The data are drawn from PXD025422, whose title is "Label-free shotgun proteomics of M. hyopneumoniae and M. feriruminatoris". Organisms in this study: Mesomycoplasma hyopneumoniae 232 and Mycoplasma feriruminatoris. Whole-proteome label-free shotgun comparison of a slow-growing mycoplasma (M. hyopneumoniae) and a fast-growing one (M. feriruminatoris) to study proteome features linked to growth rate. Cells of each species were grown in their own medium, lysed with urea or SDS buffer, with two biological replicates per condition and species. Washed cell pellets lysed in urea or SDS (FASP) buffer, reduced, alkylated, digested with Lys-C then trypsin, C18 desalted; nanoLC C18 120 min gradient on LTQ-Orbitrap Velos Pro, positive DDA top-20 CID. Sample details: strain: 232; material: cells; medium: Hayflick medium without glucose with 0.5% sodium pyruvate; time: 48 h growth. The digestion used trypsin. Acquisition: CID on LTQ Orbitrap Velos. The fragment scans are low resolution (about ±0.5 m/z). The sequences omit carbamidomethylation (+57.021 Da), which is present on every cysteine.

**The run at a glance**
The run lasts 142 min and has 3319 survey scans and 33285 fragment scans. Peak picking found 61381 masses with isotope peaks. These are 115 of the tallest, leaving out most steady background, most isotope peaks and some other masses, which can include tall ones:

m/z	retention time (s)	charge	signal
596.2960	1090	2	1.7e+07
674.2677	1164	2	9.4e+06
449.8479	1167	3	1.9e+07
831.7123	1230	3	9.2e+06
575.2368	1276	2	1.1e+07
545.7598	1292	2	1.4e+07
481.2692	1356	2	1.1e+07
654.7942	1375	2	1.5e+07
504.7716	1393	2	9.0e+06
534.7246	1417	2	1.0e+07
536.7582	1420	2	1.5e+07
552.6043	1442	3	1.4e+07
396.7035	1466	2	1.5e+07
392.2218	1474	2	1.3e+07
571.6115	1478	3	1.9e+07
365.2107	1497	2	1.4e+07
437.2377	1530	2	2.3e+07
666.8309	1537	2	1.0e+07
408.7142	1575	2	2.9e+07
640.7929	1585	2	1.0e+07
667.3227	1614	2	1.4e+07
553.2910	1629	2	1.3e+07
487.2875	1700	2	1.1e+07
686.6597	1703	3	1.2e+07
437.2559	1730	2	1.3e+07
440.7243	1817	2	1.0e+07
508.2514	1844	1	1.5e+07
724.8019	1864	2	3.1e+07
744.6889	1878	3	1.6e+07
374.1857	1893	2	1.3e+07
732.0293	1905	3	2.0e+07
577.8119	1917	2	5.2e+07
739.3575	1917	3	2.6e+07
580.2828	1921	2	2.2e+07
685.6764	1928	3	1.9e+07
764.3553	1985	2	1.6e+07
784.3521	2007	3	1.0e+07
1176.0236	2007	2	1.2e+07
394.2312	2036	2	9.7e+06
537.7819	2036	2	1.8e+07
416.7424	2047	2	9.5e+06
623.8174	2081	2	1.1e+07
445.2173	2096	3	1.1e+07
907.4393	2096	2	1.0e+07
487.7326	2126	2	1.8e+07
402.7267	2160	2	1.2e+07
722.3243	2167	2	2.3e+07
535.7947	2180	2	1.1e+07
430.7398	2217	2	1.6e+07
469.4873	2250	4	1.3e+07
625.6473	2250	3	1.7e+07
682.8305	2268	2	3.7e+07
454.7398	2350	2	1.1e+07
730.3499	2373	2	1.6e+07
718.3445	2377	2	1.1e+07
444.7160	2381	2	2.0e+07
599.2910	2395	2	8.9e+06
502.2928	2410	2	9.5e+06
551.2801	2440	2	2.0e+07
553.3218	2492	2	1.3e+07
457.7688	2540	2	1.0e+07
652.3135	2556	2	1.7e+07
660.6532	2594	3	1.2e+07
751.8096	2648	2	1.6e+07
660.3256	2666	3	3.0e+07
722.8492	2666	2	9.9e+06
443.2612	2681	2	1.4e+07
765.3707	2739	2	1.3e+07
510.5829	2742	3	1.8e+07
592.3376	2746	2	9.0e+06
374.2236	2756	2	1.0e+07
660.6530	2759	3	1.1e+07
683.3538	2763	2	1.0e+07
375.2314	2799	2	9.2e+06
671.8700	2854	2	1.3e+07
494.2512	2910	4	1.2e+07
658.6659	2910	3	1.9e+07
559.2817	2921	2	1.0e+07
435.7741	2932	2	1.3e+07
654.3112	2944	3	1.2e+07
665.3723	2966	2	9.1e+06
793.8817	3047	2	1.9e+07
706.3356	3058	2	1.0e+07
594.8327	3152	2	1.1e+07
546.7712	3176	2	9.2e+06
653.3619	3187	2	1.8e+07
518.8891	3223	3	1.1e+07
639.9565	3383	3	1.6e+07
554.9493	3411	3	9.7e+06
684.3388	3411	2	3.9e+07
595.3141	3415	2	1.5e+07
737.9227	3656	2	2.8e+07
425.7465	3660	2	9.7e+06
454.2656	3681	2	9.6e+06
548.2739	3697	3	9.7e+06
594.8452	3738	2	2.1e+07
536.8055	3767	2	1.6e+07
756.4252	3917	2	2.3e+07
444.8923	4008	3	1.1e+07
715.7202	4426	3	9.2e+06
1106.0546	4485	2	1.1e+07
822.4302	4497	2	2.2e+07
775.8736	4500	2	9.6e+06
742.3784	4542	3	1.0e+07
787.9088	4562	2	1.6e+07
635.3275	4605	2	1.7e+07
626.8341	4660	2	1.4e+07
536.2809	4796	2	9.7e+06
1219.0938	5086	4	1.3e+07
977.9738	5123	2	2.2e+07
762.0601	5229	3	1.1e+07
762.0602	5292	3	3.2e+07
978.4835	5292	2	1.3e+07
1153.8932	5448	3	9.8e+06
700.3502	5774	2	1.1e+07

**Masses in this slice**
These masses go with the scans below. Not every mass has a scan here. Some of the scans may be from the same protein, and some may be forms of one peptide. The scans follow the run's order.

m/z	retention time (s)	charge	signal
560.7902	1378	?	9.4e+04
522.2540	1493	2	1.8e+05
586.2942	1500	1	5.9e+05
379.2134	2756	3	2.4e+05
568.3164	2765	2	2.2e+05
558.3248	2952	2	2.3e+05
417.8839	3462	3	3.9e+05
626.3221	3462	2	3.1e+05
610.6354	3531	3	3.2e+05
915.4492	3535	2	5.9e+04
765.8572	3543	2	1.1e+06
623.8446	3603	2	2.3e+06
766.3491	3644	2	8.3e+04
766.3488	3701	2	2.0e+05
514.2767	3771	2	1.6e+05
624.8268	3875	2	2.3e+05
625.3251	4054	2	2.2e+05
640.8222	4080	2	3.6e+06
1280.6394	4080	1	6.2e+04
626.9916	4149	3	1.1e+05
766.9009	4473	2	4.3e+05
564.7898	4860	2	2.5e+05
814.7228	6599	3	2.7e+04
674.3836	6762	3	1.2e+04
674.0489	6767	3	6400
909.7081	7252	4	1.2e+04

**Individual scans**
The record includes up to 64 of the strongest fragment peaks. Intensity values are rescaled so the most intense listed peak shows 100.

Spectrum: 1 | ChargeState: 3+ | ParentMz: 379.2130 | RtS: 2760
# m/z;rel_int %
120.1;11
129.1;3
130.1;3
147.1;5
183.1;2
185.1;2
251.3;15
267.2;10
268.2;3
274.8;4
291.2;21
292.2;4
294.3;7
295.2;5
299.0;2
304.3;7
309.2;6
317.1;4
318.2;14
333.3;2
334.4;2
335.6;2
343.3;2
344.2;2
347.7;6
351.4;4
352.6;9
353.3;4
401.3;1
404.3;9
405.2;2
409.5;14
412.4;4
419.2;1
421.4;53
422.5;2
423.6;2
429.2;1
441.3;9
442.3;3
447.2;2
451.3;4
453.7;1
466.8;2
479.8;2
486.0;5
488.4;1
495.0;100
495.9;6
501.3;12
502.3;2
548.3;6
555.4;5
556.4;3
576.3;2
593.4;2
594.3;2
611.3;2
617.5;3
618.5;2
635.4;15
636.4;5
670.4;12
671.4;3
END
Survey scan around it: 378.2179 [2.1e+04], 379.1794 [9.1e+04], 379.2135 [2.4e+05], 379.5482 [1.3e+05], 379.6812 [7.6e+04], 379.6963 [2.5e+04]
Possible sequences:
  FFRPSPISGK	high, 99%
From: DUF1410 domain-containing protein (mhp446, Q600K9, Mesomycoplasma hyopneumoniae)
Explained peaks:
495.0 y9^2
421.4 y8^2
291.2 y3
251.3 y5^2
635.4 b5
318.2 b5^2
501.3 y5
120.1 Imm-F
267.2 a2
404.3 y4
548.3 b4
147.1 y1
636.4 b5 13C
451.3 b3
129.1 y1-18
343.3 y7^2
502.3 y5 13C
466.8 b8^2
405.2 y4 13C

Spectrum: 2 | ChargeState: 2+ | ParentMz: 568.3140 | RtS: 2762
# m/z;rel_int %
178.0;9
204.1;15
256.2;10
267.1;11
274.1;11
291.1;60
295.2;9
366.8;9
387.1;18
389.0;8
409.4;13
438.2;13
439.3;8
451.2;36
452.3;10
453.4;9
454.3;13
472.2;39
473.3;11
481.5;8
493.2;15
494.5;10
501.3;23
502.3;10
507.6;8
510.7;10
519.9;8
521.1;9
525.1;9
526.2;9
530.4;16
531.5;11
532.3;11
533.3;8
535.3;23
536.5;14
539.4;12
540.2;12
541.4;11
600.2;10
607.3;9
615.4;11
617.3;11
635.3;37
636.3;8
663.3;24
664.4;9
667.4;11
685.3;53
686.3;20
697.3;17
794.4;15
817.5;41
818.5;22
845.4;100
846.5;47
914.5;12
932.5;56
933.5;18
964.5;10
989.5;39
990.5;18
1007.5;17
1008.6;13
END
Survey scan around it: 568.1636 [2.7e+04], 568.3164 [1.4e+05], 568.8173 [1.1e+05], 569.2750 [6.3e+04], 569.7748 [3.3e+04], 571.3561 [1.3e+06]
The same neutral mass as scan 1, in a different charge state and at about the same time. Recurring here: that scan's b3, b5, y3 and y5.
Possible sequences:
  FFRPSPISGK	high, 99%
From: DUF1410 domain-containing protein (mhp446, Q600K9, Mesomycoplasma hyopneumoniae)
Explained peaks:
845.4 b7
291.1 y3
932.5 b8
685.3 y7
846.5 b7 13C
989.5 b9
635.3 b5
451.2 b3
501.3 y5
686.3 y7 13C
933.5 b8 13C
990.5 b9 13C
204.1 y2
914.5 b8-18
267.1 a2
667.4 y7-18
617.3 b5-18
274.1 y3-17
452.3 b3 13C
502.3 y5 13C
295.2 b2
607.3 a5
636.3 b5 13C

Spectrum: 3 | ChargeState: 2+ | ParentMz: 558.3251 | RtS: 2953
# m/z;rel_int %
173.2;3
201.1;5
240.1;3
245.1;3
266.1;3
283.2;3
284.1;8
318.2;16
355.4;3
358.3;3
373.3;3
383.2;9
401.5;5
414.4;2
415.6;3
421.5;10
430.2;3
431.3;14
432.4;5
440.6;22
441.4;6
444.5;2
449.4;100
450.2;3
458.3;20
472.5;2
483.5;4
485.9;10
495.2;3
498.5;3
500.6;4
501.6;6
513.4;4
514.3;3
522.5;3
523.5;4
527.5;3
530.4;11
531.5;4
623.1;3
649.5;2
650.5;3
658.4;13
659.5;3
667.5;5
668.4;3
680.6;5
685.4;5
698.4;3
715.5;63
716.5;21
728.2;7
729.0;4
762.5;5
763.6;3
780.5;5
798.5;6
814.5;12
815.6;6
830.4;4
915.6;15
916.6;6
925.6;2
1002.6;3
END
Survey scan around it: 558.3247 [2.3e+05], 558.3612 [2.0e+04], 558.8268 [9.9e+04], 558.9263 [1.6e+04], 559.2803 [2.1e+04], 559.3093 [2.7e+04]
Possible sequences:
  LSTVGQVIGNK	high, 99%
From: DUF1410 domain-containing protein (mhp446, Q600K9, Mesomycoplasma hyopneumoniae)
Explained peaks:
449.4 y9-18^2
715.5 y7
716.5 y7 13C
458.3 b5
318.2 y3
915.6 y9
431.3 y4
658.4 y6
814.5 y8
530.4 y5
383.2 b4-18
284.1 b3-18
798.5 b8
815.6 y8 13C
916.6 y9 13C
780.5 b8-18
685.4 b7
432.4 y4 13C
201.1 b2
531.5 y5 13C
513.4 y5-17
659.5 y6 13C
698.4 y7-17
1002.6 y10
373.3 a4
173.2 a2
414.4 y4-17

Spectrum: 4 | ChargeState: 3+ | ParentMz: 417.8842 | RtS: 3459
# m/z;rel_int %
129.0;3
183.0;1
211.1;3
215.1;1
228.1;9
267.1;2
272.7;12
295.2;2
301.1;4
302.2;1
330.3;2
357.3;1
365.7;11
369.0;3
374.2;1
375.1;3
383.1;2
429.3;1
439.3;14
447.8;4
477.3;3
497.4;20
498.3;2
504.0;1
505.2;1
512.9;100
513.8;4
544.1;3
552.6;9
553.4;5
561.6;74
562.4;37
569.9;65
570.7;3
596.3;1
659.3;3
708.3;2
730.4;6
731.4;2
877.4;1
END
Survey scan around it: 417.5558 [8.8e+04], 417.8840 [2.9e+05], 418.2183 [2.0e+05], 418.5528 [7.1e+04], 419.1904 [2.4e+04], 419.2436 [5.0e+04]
Possible sequences:
  INFFADDKPGK	high, 99%
From: DUF1410 domain-containing protein (mhp446, Q600K9, Mesomycoplasma hyopneumoniae)
Explained peaks:
512.9 y9^2
569.9 y10^2
439.3 y8^2
272.7 y5^2
365.7 y7^2
228.1 b2
730.4 y7
301.1 y3
211.1 b2-17
659.3 y6
375.1 b3
129.0 y1-18
330.3 y6^2
731.4 y7 13C
708.3 b6
877.4 y8
429.3 y4

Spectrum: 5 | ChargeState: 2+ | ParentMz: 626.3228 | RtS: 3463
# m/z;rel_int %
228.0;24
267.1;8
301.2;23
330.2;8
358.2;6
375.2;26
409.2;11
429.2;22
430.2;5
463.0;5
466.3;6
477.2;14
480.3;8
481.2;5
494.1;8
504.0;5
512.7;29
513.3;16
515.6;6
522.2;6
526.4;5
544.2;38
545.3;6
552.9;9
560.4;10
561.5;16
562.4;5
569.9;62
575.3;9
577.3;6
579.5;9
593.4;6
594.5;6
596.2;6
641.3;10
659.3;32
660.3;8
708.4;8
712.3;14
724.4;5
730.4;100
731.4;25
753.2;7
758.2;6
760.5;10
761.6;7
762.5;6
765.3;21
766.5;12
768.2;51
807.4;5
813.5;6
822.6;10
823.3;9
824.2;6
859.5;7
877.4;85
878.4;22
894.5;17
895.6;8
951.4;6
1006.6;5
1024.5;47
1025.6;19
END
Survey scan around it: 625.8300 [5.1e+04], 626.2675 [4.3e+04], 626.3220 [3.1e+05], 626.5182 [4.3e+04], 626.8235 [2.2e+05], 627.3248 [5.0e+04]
The same neutral mass as scan 4, in a different charge state and at about the same time. Shared peaks include scan 4's y3, y4, y6, y6^2, y7, y8, y9^2 and y10^2.
Possible sequences:
  INFFADDKPGK	high, 99%
From: DUF1410 domain-containing protein (mhp446, Q600K9, Mesomycoplasma hyopneumoniae)
Explained peaks:
730.4 y7
877.4 y8
569.9 y10^2
1024.5 y9
544.2 y5
659.3 y6
512.7 y9^2
375.2 b3
731.4 y7 13C
228.0 b2
301.2 y3
878.4 y8 13C
429.2 y4
1025.6 y9 13C
712.3 y7-18
641.3 y6-18
823.3 b7
575.3 b5-18
660.3 y6 13C
708.4 b6
330.2 y6^2
859.5 y8-18
522.2 b4
545.3 y5 13C
824.2 b7 13C
593.4 b5
951.4 b8
358.2 b3-17
430.2 y4 13C
1006.6 y9-18

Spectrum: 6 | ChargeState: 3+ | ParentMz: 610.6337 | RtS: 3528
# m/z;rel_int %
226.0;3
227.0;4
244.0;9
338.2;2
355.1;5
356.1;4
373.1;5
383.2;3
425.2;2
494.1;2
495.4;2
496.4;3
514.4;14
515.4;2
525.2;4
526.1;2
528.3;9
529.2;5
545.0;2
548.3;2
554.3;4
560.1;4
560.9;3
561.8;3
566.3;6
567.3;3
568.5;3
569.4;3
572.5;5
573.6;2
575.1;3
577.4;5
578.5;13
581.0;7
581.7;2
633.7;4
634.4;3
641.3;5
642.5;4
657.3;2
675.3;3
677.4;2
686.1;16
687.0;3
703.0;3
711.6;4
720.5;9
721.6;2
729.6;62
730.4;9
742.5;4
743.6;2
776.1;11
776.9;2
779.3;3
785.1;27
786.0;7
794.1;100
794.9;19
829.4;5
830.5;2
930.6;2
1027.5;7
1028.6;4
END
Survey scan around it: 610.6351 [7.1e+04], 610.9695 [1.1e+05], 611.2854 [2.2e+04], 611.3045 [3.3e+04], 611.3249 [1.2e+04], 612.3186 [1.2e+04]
Possible sequences:
  DQESSQKPTSTIFFSK	high, 99%
From: DUF1410 domain-containing protein (mhp446, Q600K9, Mesomycoplasma hyopneumoniae)
Explained peaks:
794.1 y14^2
729.6 y13^2
686.1 y12^2
514.4 y9^2
578.5 y10^2
244.0 b2
528.3 y4
720.5 y13-18^2
1027.5 y9
373.1 b3
641.3 y5
355.1 b3-18
829.4 y7
742.5 y6
227.0 b2-17
1028.6 y9 13C
675.3 b6
226.0 b2-18
830.5 y7 13C
657.3 b6-18
743.6 y6 13C
930.6 y8

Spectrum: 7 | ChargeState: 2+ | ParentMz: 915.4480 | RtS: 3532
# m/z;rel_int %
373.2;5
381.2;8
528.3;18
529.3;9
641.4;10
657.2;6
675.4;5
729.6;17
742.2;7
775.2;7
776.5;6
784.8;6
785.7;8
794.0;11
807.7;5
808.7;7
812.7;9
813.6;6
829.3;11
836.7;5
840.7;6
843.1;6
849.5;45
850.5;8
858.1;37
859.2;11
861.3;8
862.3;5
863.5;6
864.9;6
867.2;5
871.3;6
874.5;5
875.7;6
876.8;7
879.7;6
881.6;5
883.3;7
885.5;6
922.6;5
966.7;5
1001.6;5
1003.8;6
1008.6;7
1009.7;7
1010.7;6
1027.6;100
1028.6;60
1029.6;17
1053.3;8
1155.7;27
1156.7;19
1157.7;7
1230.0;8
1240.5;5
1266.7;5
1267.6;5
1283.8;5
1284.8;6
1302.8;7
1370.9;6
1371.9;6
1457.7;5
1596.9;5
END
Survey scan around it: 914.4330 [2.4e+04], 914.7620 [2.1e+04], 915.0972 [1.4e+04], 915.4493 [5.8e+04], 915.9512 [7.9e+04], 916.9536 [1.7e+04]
The same neutral mass as scan 6, at another charge and at about the same time. The peaks in common include scan 6's b3, b6, y4, y5, y9, y13^2 and y14^2.
Possible sequences:
  DQESSQKPTSTIFFSK	high, 99%
From: DUF1410 domain-containing protein (mhp446, Q600K9, Mesomycoplasma hyopneumoniae)
Explained peaks:
1027.6 y9
1028.6 y9 13C
858.1 y15^2
1155.7 y10
1156.7 y10 13C
528.3 y4
729.6 y13^2
794.0 y14^2
641.4 y5
381.2 y3
1302.8 b12
883.3 b8-17
657.2 b6-18
1370.9 y12
1371.9 y12 13C
1284.8 b12-18
1457.7 y13
1596.9 b14
373.2 b3
1001.6 b9
1283.8 y11
1266.7 y11-17
1267.6 y11-17 13C
675.4 b6

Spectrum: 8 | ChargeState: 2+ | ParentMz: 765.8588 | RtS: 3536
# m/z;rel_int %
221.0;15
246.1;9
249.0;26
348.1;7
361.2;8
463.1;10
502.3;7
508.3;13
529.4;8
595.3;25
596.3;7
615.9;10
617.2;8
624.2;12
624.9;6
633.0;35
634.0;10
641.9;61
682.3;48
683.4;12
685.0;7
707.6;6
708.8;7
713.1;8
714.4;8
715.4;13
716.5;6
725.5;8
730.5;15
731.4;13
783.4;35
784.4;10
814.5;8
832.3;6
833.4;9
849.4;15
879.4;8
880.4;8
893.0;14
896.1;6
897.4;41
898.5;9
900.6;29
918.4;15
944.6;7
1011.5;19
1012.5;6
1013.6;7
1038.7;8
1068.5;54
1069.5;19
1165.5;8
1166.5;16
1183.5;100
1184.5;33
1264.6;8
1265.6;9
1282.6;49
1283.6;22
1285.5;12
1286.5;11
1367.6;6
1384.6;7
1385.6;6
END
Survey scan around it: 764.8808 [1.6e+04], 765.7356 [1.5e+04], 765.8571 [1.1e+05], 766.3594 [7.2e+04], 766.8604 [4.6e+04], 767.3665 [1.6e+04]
Possible sequences:
  TFVDGNNTSSFDVK	high, 99%
From: DUF1410 domain-containing protein (mhp446, Q600K9, Mesomycoplasma hyopneumoniae)
Explained peaks:
1183.5 y11
641.9 y12^2
1068.5 y10
1282.6 y12
682.3 y6
897.4 y8
783.4 y7
633.0 y12-18^2
1184.5 y11 13C
249.0 b2
595.3 y5
1283.6 y12 13C
1069.5 y10 13C
1011.5 y9
1166.5 y11-17
918.4 b9-18
849.4 b8
221.0 a2
715.4 y13^2
508.3 y4
683.4 y6 13C
1285.5 b12
1286.5 b12 13C
784.4 y7 13C
463.1 b4
898.5 y8 13C
246.1 y2
1265.6 y12-17
1264.6 y12-18
361.2 y3
879.4 y8-18
1165.5 y11-18
1384.6 b13
596.3 y5 13C
502.3 b5-18
348.1 b3
832.3 b8-17
1385.6 b13 13C
1367.6 b13-17
1012.5 y9 13C

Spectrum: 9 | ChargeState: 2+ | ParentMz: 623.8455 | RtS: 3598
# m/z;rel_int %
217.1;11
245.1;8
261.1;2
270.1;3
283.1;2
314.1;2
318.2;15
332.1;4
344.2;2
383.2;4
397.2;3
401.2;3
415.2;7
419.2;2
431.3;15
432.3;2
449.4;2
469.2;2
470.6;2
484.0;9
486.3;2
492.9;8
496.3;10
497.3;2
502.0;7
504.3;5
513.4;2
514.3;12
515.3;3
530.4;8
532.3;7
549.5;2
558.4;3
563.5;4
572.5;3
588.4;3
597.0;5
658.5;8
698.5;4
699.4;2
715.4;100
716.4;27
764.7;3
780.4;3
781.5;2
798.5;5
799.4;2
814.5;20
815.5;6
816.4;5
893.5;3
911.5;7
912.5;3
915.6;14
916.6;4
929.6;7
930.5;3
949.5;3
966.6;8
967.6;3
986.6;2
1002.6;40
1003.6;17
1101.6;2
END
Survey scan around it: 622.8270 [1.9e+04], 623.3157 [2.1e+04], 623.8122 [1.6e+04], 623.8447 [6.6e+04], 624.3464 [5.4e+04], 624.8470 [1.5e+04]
Against scan 3, this peptide measures about 131.04 Da heavier. Recurring here: that scan's y3, y4, y5, y6, y7, y8, y9 and y10. Moved by the same mass: that scan's b2 to 332.1 (b3 here), b7 to 816.4 (b8 here), b8 to 929.6 (b9 here).
Possible sequences:
  MLSTVGQVIGNK	high, 99%
From: DUF1410 domain-containing protein (mhp446, Q600K9, Mesomycoplasma hyopneumoniae)
Explained peaks:
715.4 y7
1002.6 y10
716.4 y7 13C
814.5 y8
1003.6 y10 13C
318.2 y3
431.3 y4
915.6 y9
514.3 b5-18
217.1 a2
245.1 b2
492.9 y10-18^2
658.5 y6
530.4 y5
911.5 b9-18
929.6 b9
415.2 b4-18
532.3 b5
815.5 y8 13C
798.5 b8-18
816.4 b8
504.3 a5
916.6 y9 13C
698.5 y7-17
332.1 b3
930.5 b9 13C
515.3 b5-18 13C
432.3 y4 13C
314.1 b3-18
261.1 y2
986.6 b10

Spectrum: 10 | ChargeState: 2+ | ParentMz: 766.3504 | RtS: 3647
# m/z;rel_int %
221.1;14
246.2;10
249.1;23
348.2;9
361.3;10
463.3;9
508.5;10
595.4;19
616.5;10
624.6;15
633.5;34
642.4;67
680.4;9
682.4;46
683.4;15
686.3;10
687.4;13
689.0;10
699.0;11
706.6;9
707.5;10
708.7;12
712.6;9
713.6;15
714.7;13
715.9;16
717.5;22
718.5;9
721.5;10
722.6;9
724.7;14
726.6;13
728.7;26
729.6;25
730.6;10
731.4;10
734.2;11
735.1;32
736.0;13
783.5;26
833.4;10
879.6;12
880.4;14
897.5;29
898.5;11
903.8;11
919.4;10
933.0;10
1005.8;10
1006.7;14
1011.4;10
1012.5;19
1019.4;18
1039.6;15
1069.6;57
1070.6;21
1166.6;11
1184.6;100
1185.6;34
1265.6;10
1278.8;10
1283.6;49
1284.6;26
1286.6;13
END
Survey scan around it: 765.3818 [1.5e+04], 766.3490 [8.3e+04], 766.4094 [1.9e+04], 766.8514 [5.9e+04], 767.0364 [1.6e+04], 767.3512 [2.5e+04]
Against scan 8, the neutral mass is about 0.98 Da heavier. Shared peaks include that scan's y2, y3, y4, y5, y6, y7, y8 and y13^2.
Possible sequences:
  TFVDGN[Deamidated]NTSSFDVK	medium, 80%
  TFVDGNN[Deamidated]TSSFDVK	very low, 15%
Localization is not certain.
From: DUF1410 domain-containing protein (mhp446, Q600K9, Mesomycoplasma hyopneumoniae)
Explained peaks (top candidate):
1184.6 y11
642.4 y12^2
1069.6 y10
1283.6 y12
682.4 y6
1185.6 y11 13C
633.5 y12-18^2
897.5 y8
1284.6 y12 13C
783.5 y7
249.1 b2
1070.6 y10 13C
595.4 y5
1012.5 y9
715.9 y13^2
683.4 y6 13C
1286.6 b12
898.5 y8 13C
919.4 b9-18
246.2 y2
508.5 y4
731.4 b7-18
833.4 b8-17
361.3 y3
1265.6 y12-18
463.3 b4
348.2 b3

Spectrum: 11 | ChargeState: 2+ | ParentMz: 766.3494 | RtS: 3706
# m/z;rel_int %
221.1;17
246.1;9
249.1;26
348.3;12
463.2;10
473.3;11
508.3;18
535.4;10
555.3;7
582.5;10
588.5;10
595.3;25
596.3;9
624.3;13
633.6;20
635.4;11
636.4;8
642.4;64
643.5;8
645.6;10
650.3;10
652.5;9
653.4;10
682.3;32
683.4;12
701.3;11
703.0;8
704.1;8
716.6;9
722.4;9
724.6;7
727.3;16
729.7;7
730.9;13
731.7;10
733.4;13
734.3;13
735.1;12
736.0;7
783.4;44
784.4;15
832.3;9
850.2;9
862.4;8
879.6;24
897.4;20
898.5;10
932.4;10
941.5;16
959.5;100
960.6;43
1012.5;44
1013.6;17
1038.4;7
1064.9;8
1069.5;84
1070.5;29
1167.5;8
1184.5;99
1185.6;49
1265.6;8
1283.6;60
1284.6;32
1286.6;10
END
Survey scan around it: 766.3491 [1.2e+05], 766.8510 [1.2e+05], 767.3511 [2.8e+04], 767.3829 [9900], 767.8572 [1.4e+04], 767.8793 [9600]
Relative to scan 8, this peptide measures about 0.98 Da heavier. Recurring here: scan 8's b3, b4, y2, y4, y5, y6, y7 and y8.
Possible sequences:
  TFVDGN[Deamidated]NTSSFDVK	fairly high, 90%
  TFVDGNN[Deamidated]TSSFDVK	very low, 5%
Localization is not certain.
From: DUF1410 domain-containing protein (mhp446, Q600K9, Mesomycoplasma hyopneumoniae)
Explained peaks (top candidate):
1184.5 y11
1069.5 y10
642.4 y12^2
1283.6 y12
1185.6 y11 13C
1012.5 y9
783.4 y7
1284.6 y12 13C
682.3 y6
1070.5 y10 13C
249.1 b2
595.3 y5
897.4 y8
508.3 y4
221.1 a2
1013.6 y9 13C
784.4 y7 13C
683.4 y6 13C
348.3 b3
635.4 b6
463.2 b4
535.4 y10^2
1286.6 b12
898.5 y8 13C
246.1 y2
596.3 y5 13C
832.3 b8-18
1265.6 y12-18

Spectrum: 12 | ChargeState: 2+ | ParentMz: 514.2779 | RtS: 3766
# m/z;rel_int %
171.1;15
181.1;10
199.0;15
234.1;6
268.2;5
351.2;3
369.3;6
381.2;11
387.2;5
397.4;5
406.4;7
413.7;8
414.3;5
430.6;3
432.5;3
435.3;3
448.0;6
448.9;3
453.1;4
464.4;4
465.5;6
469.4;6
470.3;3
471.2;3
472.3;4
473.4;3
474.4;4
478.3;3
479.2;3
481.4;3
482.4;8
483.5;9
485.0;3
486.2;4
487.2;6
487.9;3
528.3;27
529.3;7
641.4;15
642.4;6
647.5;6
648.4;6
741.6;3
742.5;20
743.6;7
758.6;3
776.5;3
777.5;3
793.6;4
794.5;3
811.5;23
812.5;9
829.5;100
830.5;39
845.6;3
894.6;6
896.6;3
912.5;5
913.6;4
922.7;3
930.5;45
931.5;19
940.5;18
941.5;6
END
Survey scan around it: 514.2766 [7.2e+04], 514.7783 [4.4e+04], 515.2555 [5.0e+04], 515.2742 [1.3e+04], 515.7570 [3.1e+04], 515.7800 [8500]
Against scan 6, the neutral mass is about 802.34 Da lighter. Recurring here: that scan's y4, y5, y6, y7 and y8.
Possible sequences:
  PTSTIFFSK	high, 99%
From: DUF1410 domain-containing protein (mhp446, Q600K9, Mesomycoplasma hyopneumoniae)
Explained peaks:
829.5 y7
930.5 y8
830.5 y7 13C
528.3 y4
811.5 y7-18
742.5 y6
931.5 y8 13C
641.4 y5
199.0 b2
171.1 a2
381.2 y3
181.1 b2-18
812.5 y7-18 13C
482.4 b5-18
529.3 y4 13C
743.6 y6 13C
234.1 y2
369.3 b4-18
642.4 y5 13C
268.2 b3-18
387.2 b4
912.5 y8-18
472.3 a5

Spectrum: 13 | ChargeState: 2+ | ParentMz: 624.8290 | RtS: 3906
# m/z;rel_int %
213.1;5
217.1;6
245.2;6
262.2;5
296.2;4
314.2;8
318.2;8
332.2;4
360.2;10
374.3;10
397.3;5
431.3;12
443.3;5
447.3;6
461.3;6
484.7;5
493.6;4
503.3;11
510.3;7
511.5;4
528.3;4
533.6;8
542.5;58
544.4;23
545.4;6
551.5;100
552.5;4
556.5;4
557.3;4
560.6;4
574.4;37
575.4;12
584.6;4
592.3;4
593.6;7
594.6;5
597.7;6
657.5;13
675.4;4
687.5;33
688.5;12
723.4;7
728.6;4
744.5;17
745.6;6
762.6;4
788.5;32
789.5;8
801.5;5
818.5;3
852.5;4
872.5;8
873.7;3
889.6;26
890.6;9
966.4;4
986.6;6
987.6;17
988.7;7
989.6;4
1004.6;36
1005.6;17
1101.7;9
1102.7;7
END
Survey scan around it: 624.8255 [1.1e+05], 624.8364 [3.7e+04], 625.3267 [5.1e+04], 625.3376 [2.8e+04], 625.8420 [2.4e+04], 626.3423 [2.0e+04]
Possible sequences:
  FNDQSLLLNGK	fairly high, 90%
From: DUF1410 domain-containing protein (mhp446, Q600K9, Mesomycoplasma hyopneumoniae)
Explained peaks:
551.5 y10^2
542.5 y10-18^2
687.5 b6-18
544.4 y5
987.6 y9
744.5 y7
657.5 y6
688.5 b6-18 13C
431.3 y4
360.2 b3-17
1101.7 y10
872.5 y8
318.2 y3
988.7 y9 13C
745.6 y7 13C
245.2 b2-17
545.4 y5 13C
262.2 b2
592.3 b5
818.5 b7
873.7 y8 13C

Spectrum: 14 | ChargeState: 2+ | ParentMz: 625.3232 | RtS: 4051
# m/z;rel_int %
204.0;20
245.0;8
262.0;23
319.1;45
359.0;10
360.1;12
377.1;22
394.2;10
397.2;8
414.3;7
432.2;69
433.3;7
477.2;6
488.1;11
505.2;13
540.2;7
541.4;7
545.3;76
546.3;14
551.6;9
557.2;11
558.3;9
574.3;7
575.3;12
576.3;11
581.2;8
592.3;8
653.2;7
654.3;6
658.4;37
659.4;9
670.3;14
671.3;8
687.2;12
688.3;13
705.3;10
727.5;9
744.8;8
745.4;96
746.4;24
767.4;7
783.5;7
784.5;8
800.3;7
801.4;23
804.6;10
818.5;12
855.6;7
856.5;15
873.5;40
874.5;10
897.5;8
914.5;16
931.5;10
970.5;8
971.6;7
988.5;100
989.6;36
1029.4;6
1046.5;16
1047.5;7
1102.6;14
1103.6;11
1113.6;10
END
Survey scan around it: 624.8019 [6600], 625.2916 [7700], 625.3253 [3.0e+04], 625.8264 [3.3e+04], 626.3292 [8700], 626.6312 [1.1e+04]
Compared with scan 13, this peptide measures about 0.99 Da heavier. Shared peaks include scan 13's b2, b5 and b7.
Possible sequences:
  FNDQSLLLN[Deamidated]GK	high, 99%
From: DUF1410 domain-containing protein (mhp446, Q600K9, Mesomycoplasma hyopneumoniae)
Explained peaks:
988.5 y9
745.4 y7
545.3 y5
432.2 y4
319.1 y3
873.5 y8
658.4 y6
989.6 y9 13C
746.4 y7 13C
801.4 b7-17
262.0 b2
377.1 b3
204.0 y2
1046.5 b9
856.5 y8-17
546.3 y5 13C
1102.6 y10
505.2 b4
688.3 b6-17
818.5 b7
360.1 b3-17
687.2 b6-18
575.3 b5-17
488.1 b4-17
705.3 b6
931.5 b8
874.5 y8 13C
359.0 b3-18
659.4 y6 13C
245.0 b2-17
970.5 y9-18
592.3 b5
800.3 b7-18
574.3 b5-18
433.3 y4 13C
414.3 y4-18
855.6 y8-18
1047.5 b9 13C
477.2 a4
1029.4 b9-17

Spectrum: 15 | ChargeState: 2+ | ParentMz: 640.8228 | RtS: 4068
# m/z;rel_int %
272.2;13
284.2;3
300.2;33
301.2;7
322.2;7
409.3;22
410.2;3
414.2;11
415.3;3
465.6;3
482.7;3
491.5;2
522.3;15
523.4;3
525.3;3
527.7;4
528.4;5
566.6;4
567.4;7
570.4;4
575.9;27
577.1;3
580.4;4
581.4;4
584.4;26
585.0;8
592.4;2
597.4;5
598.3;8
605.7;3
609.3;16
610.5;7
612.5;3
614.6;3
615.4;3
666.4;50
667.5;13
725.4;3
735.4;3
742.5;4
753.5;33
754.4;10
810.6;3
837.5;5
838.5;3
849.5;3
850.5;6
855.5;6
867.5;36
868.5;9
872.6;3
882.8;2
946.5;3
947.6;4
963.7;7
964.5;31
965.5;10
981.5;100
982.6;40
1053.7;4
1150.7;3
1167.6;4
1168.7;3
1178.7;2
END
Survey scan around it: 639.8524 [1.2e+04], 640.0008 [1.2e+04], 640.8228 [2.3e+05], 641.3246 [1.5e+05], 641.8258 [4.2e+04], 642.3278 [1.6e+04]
Possible sequences:
  IWNNSGSLSFR	high, 99%
From: DUF1410 domain-containing protein (mhp446, Q600K9, Mesomycoplasma hyopneumoniae)
Explained peaks:
981.5 y9
666.4 y6
982.6 y9 13C
867.5 y8
753.5 y7
300.2 b2
964.5 y9-17
584.4 y10^2
409.3 y3
609.3 y5
522.3 y4
272.2 a2
667.5 y6 13C
414.2 b3
965.5 y9-17 13C
754.4 y7 13C
868.5 y8 13C
598.3 b5-17
322.2 y2
610.5 y5 13C
855.5 b8-17
850.5 y8-17
528.4 b4
597.4 b5-18
1167.6 y10
849.5 y8-18
415.3 b3 13C
735.4 y7-18
615.4 b5
523.4 y4 13C
1168.7 y10 13C
872.6 b8
410.2 y3 13C
592.4 y5-17

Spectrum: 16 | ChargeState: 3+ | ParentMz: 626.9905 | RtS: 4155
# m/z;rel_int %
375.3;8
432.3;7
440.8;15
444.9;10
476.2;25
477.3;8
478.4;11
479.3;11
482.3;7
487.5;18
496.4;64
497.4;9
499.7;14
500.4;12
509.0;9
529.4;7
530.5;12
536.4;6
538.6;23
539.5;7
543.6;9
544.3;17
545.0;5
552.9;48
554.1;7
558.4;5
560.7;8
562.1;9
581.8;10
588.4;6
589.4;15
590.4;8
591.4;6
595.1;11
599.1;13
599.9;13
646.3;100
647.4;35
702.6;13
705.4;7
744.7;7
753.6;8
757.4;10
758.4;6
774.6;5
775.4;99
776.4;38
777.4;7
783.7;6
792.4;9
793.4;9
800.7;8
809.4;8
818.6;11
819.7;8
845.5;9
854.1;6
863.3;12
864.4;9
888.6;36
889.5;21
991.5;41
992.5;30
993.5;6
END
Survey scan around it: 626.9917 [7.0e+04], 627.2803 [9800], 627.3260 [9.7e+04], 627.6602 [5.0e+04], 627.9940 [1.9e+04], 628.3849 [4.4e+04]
Possible sequences:
  FFTHATSAQIEGITIDK	high, 99%
From: DUF1410 domain-containing protein (mhp446, Q600K9, Mesomycoplasma hyopneumoniae)
Explained peaks:
646.3 y6
775.4 y7
496.4 b9^2
552.9 b10^2
991.5 b9
776.4 y7 13C
888.6 y8
647.4 y6 13C
992.5 b9 13C
476.2 y4
889.5 y8 13C
487.5 b9-18^2
589.4 y5
702.6 b13^2
863.3 b8
757.4 y7-18
444.9 y8^2
509.0 y9^2
792.4 b7
477.3 y4 13C
375.3 y3
809.4 b15^2
705.4 b6
432.3 b8^2

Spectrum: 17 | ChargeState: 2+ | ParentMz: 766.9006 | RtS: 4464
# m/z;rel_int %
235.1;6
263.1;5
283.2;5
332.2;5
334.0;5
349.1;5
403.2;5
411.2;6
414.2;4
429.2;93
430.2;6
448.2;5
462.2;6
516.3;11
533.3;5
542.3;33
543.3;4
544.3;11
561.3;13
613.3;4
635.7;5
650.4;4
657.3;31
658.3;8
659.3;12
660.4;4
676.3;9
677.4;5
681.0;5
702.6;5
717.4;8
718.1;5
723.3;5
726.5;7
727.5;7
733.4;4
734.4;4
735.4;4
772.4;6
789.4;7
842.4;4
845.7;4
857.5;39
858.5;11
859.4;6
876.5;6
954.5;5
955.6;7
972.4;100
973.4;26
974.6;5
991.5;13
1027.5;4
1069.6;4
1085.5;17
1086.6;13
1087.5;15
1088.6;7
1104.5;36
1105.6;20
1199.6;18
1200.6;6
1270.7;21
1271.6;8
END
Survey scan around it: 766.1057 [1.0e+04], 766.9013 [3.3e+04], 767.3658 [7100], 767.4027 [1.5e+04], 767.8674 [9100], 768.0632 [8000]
Possible sequences:
  VYANLDLSDIPGGAK	high, 99%
From: DUF1410 domain-containing protein (mhp446, Q600K9, Mesomycoplasma hyopneumoniae)
Explained peaks:
972.4 y10
429.2 y5
857.5 y9
1104.5 b10
542.3 y6
657.3 y7
1270.7 y13
1105.6 b10 13C
1199.6 y12
1085.5 y11
1087.5 b10-17
561.3 b5
991.5 b9
659.3 b6-17
858.5 y9 13C
544.3 b5-17
676.3 b6
1271.6 y13 13C
717.4 y14^2
955.6 y10-17
789.4 b7
1088.6 b10-17 13C
1200.6 y12 13C
411.2 y5-18
876.5 b8
235.1 a2
772.4 b7-17
263.1 b2
954.5 y10-18
332.2 y4
533.3 a5
677.4 b6 13C
448.2 b4
660.4 b6-17 13C

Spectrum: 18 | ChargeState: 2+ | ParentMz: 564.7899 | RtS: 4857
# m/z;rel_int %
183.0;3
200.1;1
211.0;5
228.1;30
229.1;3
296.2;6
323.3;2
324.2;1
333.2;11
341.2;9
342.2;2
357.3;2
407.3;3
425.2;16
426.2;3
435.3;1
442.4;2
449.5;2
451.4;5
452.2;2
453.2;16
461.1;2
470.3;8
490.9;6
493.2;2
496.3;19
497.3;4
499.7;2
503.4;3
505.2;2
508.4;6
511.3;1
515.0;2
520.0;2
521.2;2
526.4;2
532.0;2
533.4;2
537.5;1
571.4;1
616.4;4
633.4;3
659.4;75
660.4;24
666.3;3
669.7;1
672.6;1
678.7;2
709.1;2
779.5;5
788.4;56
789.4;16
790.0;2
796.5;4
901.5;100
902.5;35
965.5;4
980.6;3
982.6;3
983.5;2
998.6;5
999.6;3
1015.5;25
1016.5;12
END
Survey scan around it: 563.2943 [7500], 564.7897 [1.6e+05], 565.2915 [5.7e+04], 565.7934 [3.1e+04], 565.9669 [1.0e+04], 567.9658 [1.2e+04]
Possible sequences:
  INLEYYWK	high, 99%
From: DUF1410 domain-containing protein (mhp446, Q600K9, Mesomycoplasma hyopneumoniae)
Explained peaks:
901.5 y6
659.4 y4
788.4 y5
902.5 y6 13C
228.1 b2
1015.5 y7
660.4 y4 13C
496.3 y3
789.4 y5 13C
453.2 b4-17
1016.5 y7 13C
333.2 y2
341.2 b3
470.3 b4
508.4 y7^2
451.4 y6^2
998.6 y7-17
211.0 b2-17
779.5 b6-17
796.5 b6
616.4 b5-17
965.5 b7-17
497.3 y3 13C
633.4 b5
999.6 y7-17 13C
982.6 b7
983.5 b7 13C

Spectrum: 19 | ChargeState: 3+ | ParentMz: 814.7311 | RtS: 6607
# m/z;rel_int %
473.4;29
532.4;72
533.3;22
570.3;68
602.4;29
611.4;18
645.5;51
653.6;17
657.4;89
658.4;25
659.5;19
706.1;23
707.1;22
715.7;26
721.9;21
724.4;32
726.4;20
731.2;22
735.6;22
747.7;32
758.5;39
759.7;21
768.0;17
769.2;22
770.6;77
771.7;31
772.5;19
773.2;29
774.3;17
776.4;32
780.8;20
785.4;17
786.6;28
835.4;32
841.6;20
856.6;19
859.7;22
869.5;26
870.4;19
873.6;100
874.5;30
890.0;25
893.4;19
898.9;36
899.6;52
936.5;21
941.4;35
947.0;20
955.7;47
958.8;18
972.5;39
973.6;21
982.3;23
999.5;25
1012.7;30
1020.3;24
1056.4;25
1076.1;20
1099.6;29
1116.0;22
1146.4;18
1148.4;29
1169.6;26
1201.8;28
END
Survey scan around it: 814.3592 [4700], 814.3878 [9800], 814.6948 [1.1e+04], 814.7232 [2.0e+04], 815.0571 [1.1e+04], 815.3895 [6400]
Possible sequences:
  DESDNYQFGLANDVDLIIQGSK at M+1	medium, 80%
  DESDNYQFGLAN[Deamidated]DVDLIIQGSK	very low, 10%
A deamidated peptide is hard to tell from a heavier isotope of the unmodified one.
From: DUF1410 domain-containing protein (mhp446, Q600K9, Mesomycoplasma hyopneumoniae)
Explained peaks (top candidate):
873.6 y8
532.4 y5
645.5 y6
955.7 b17^2
758.5 y7
972.5 y9
898.9 b16^2
941.4 y17^2
724.4 b6
874.5 y8 13C
1148.4 b21^2
1201.8 y11
1169.6 b10
999.5 b8
1056.4 b9
533.3 y5 13C
859.7 y16^2
735.6 b13^2
759.7 y7 13C
721.9 y14^2
973.6 y9 13C
1076.1 b19^2
856.6 y8-17

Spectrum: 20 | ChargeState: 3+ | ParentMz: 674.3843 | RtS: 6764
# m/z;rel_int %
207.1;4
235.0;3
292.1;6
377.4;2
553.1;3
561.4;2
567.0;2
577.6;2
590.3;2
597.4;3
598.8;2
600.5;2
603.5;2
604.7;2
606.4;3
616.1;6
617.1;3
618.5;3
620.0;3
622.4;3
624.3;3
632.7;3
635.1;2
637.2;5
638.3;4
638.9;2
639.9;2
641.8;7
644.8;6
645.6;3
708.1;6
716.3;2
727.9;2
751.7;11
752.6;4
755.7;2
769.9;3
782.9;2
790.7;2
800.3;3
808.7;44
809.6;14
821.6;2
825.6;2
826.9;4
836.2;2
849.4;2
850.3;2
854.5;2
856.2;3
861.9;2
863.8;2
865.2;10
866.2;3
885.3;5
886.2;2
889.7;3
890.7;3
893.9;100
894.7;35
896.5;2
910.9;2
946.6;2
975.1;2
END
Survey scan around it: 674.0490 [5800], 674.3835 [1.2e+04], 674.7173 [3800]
Possible sequences:
  AYGLNSALVEISLVLDSKK at M+1	high, 98%
From: DUF1410 domain-containing protein (mhp446, Q600K9, Mesomycoplasma hyopneumoniae)
Explained peaks:
893.9 y17^2
808.7 y15^2
751.7 y14^2
865.2 y16^2
616.1 y11^2
708.1 y13^2
292.1 b3
207.1 a2
235.0 b2
606.4 b6
590.3 y5
975.1 y18^2

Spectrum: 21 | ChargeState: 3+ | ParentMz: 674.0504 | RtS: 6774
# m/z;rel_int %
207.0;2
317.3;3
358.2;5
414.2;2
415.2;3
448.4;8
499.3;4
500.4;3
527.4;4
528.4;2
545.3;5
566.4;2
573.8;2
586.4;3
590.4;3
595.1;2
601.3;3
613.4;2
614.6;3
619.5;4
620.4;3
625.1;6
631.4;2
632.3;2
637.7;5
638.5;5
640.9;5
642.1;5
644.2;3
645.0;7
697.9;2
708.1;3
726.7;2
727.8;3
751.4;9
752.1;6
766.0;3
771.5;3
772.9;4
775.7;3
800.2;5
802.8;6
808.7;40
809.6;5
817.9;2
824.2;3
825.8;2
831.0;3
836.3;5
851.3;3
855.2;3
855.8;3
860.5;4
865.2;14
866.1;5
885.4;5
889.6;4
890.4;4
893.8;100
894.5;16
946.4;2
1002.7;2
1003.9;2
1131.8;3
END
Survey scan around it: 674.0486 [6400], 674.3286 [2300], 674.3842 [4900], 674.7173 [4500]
Possible sequences:
  AYGLNSALVEISLVLDSKK	high, 99%
From: DUF1410 domain-containing protein (mhp446, Q600K9, Mesomycoplasma hyopneumoniae)
Explained peaks:
893.8 y17^2
808.7 y15^2
865.2 y16^2
751.4 y14^2
590.4 y5
1002.7 y9

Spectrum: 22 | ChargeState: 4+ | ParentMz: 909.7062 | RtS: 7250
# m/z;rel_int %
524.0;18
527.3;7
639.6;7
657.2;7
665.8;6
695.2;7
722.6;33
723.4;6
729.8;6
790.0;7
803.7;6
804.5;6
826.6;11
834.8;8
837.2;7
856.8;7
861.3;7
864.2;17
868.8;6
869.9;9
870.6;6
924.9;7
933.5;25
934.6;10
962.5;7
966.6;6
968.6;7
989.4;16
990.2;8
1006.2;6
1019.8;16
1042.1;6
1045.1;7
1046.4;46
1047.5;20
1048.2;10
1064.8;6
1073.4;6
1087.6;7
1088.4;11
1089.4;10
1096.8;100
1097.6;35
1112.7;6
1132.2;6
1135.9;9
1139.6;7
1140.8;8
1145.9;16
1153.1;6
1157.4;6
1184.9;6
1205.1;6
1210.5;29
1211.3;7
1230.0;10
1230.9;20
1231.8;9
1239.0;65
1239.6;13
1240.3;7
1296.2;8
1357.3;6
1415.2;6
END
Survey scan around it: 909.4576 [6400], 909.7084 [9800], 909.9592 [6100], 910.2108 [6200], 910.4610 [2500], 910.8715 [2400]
Possible sequences:
  HFTIASFEILGNITNFDQESSQ[Deamidated]KPTSTIFFSK	very low, 35%
  HFTIASFEILGNITNFDQESSQKPTSTIFFSK at M+1	very low, 30%
  HFTIASFEILGNITN[Deamidated]FDQESSQKPTSTIFFSK	very low, 15%
  HFTIASFEILGNITNFDQ[Deamidated]ESSQKPTSTIFFSK	very low, 5%
A deamidated peptide is hard to tell from a heavier isotope of the unmodified one.
From: DUF1410 domain-containing protein (mhp446, Q600K9, Mesomycoplasma hyopneumoniae)
Explained peaks (top candidate):
1096.8 y19^2
1239.0 y22^2
1046.4 y18^2 or b9
722.6 b13^2
1210.5 y21^2
933.5 b8
524.0 b9^2
864.2 y23^3
989.4 y17^2
826.6 y22^3
934.6 b8 13C
657.2 b6

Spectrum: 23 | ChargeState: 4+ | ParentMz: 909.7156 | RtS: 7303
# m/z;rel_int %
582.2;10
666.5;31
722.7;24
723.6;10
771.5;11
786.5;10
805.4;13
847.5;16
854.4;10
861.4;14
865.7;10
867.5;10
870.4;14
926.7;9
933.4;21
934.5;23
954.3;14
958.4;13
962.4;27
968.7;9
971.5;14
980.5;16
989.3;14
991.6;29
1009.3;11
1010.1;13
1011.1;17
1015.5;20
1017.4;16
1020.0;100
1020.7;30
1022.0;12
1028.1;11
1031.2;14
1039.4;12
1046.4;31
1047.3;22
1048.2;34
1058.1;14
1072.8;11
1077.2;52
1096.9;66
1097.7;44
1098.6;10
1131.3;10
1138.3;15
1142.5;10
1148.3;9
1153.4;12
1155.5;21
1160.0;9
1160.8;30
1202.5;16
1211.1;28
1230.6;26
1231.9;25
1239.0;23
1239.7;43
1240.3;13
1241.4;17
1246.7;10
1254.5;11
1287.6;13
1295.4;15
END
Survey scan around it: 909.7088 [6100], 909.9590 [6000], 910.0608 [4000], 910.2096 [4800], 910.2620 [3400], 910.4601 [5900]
Possible sequences: no reliable match

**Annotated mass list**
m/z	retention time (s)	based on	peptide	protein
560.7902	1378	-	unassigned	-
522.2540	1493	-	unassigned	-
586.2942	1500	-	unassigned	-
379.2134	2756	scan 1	FFRPSPISGK	mhp446
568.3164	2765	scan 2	FFRPSPISGK	mhp446
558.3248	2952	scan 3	LSTVGQVIGNK	mhp446
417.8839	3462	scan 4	INFFADDKPGK	mhp446
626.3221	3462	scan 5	INFFADDKPGK	mhp446
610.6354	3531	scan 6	DQESSQKPTSTIFFSK	mhp446
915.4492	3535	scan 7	DQESSQKPTSTIFFSK	mhp446
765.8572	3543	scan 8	TFVDGNNTSSFDVK	mhp446
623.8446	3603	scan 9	MLSTVGQVIGNK	mhp446
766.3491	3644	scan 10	TFVDGN[Deamidated]NTSSFDVK (site uncertain)	mhp446
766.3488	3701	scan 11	TFVDGN[Deamidated]NTSSFDVK (site uncertain)	mhp446
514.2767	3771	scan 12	PTSTIFFSK	mhp446
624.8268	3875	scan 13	FNDQSLLLNGK	mhp446
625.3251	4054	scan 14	FNDQSLLLN[Deamidated]GK	mhp446
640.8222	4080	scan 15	IWNNSGSLSFR	mhp446
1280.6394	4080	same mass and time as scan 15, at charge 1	IWNNSGSLSFR	mhp446
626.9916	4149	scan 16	FFTHATSAQIEGITIDK	mhp446
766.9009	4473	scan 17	VYANLDLSDIPGGAK	mhp446
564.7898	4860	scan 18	INLEYYWK	mhp446
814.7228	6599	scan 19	DESDNYQFGLANDVDLIIQGSK at M+1 (uncertain)	mhp446
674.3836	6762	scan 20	AYGLNSALVEISLVLDSKK at M+1	mhp446
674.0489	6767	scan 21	AYGLNSALVEISLVLDSKK	mhp446
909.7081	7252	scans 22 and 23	HFTIASFEILGNITNFDQESSQ[Deamidated]KPTSTIFFSK (uncertain)	mhp446

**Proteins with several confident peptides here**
- Scans 1, 2, 3, 4, 5, 6, 7, 8, 9, 10, 11, 12, 13, 14, 15, 16, 17, 18, 19, 20, 21 and 22: 15 peptides of DUF1410 domain-containing protein (mhp446, Q600K9, Mesomycoplasma hyopneumoniae). These scans cover residues 250-259, 267-285, 294-338, 344-354, 372-396, 400-422, 435-466 and 475-491 of its 3834 residues.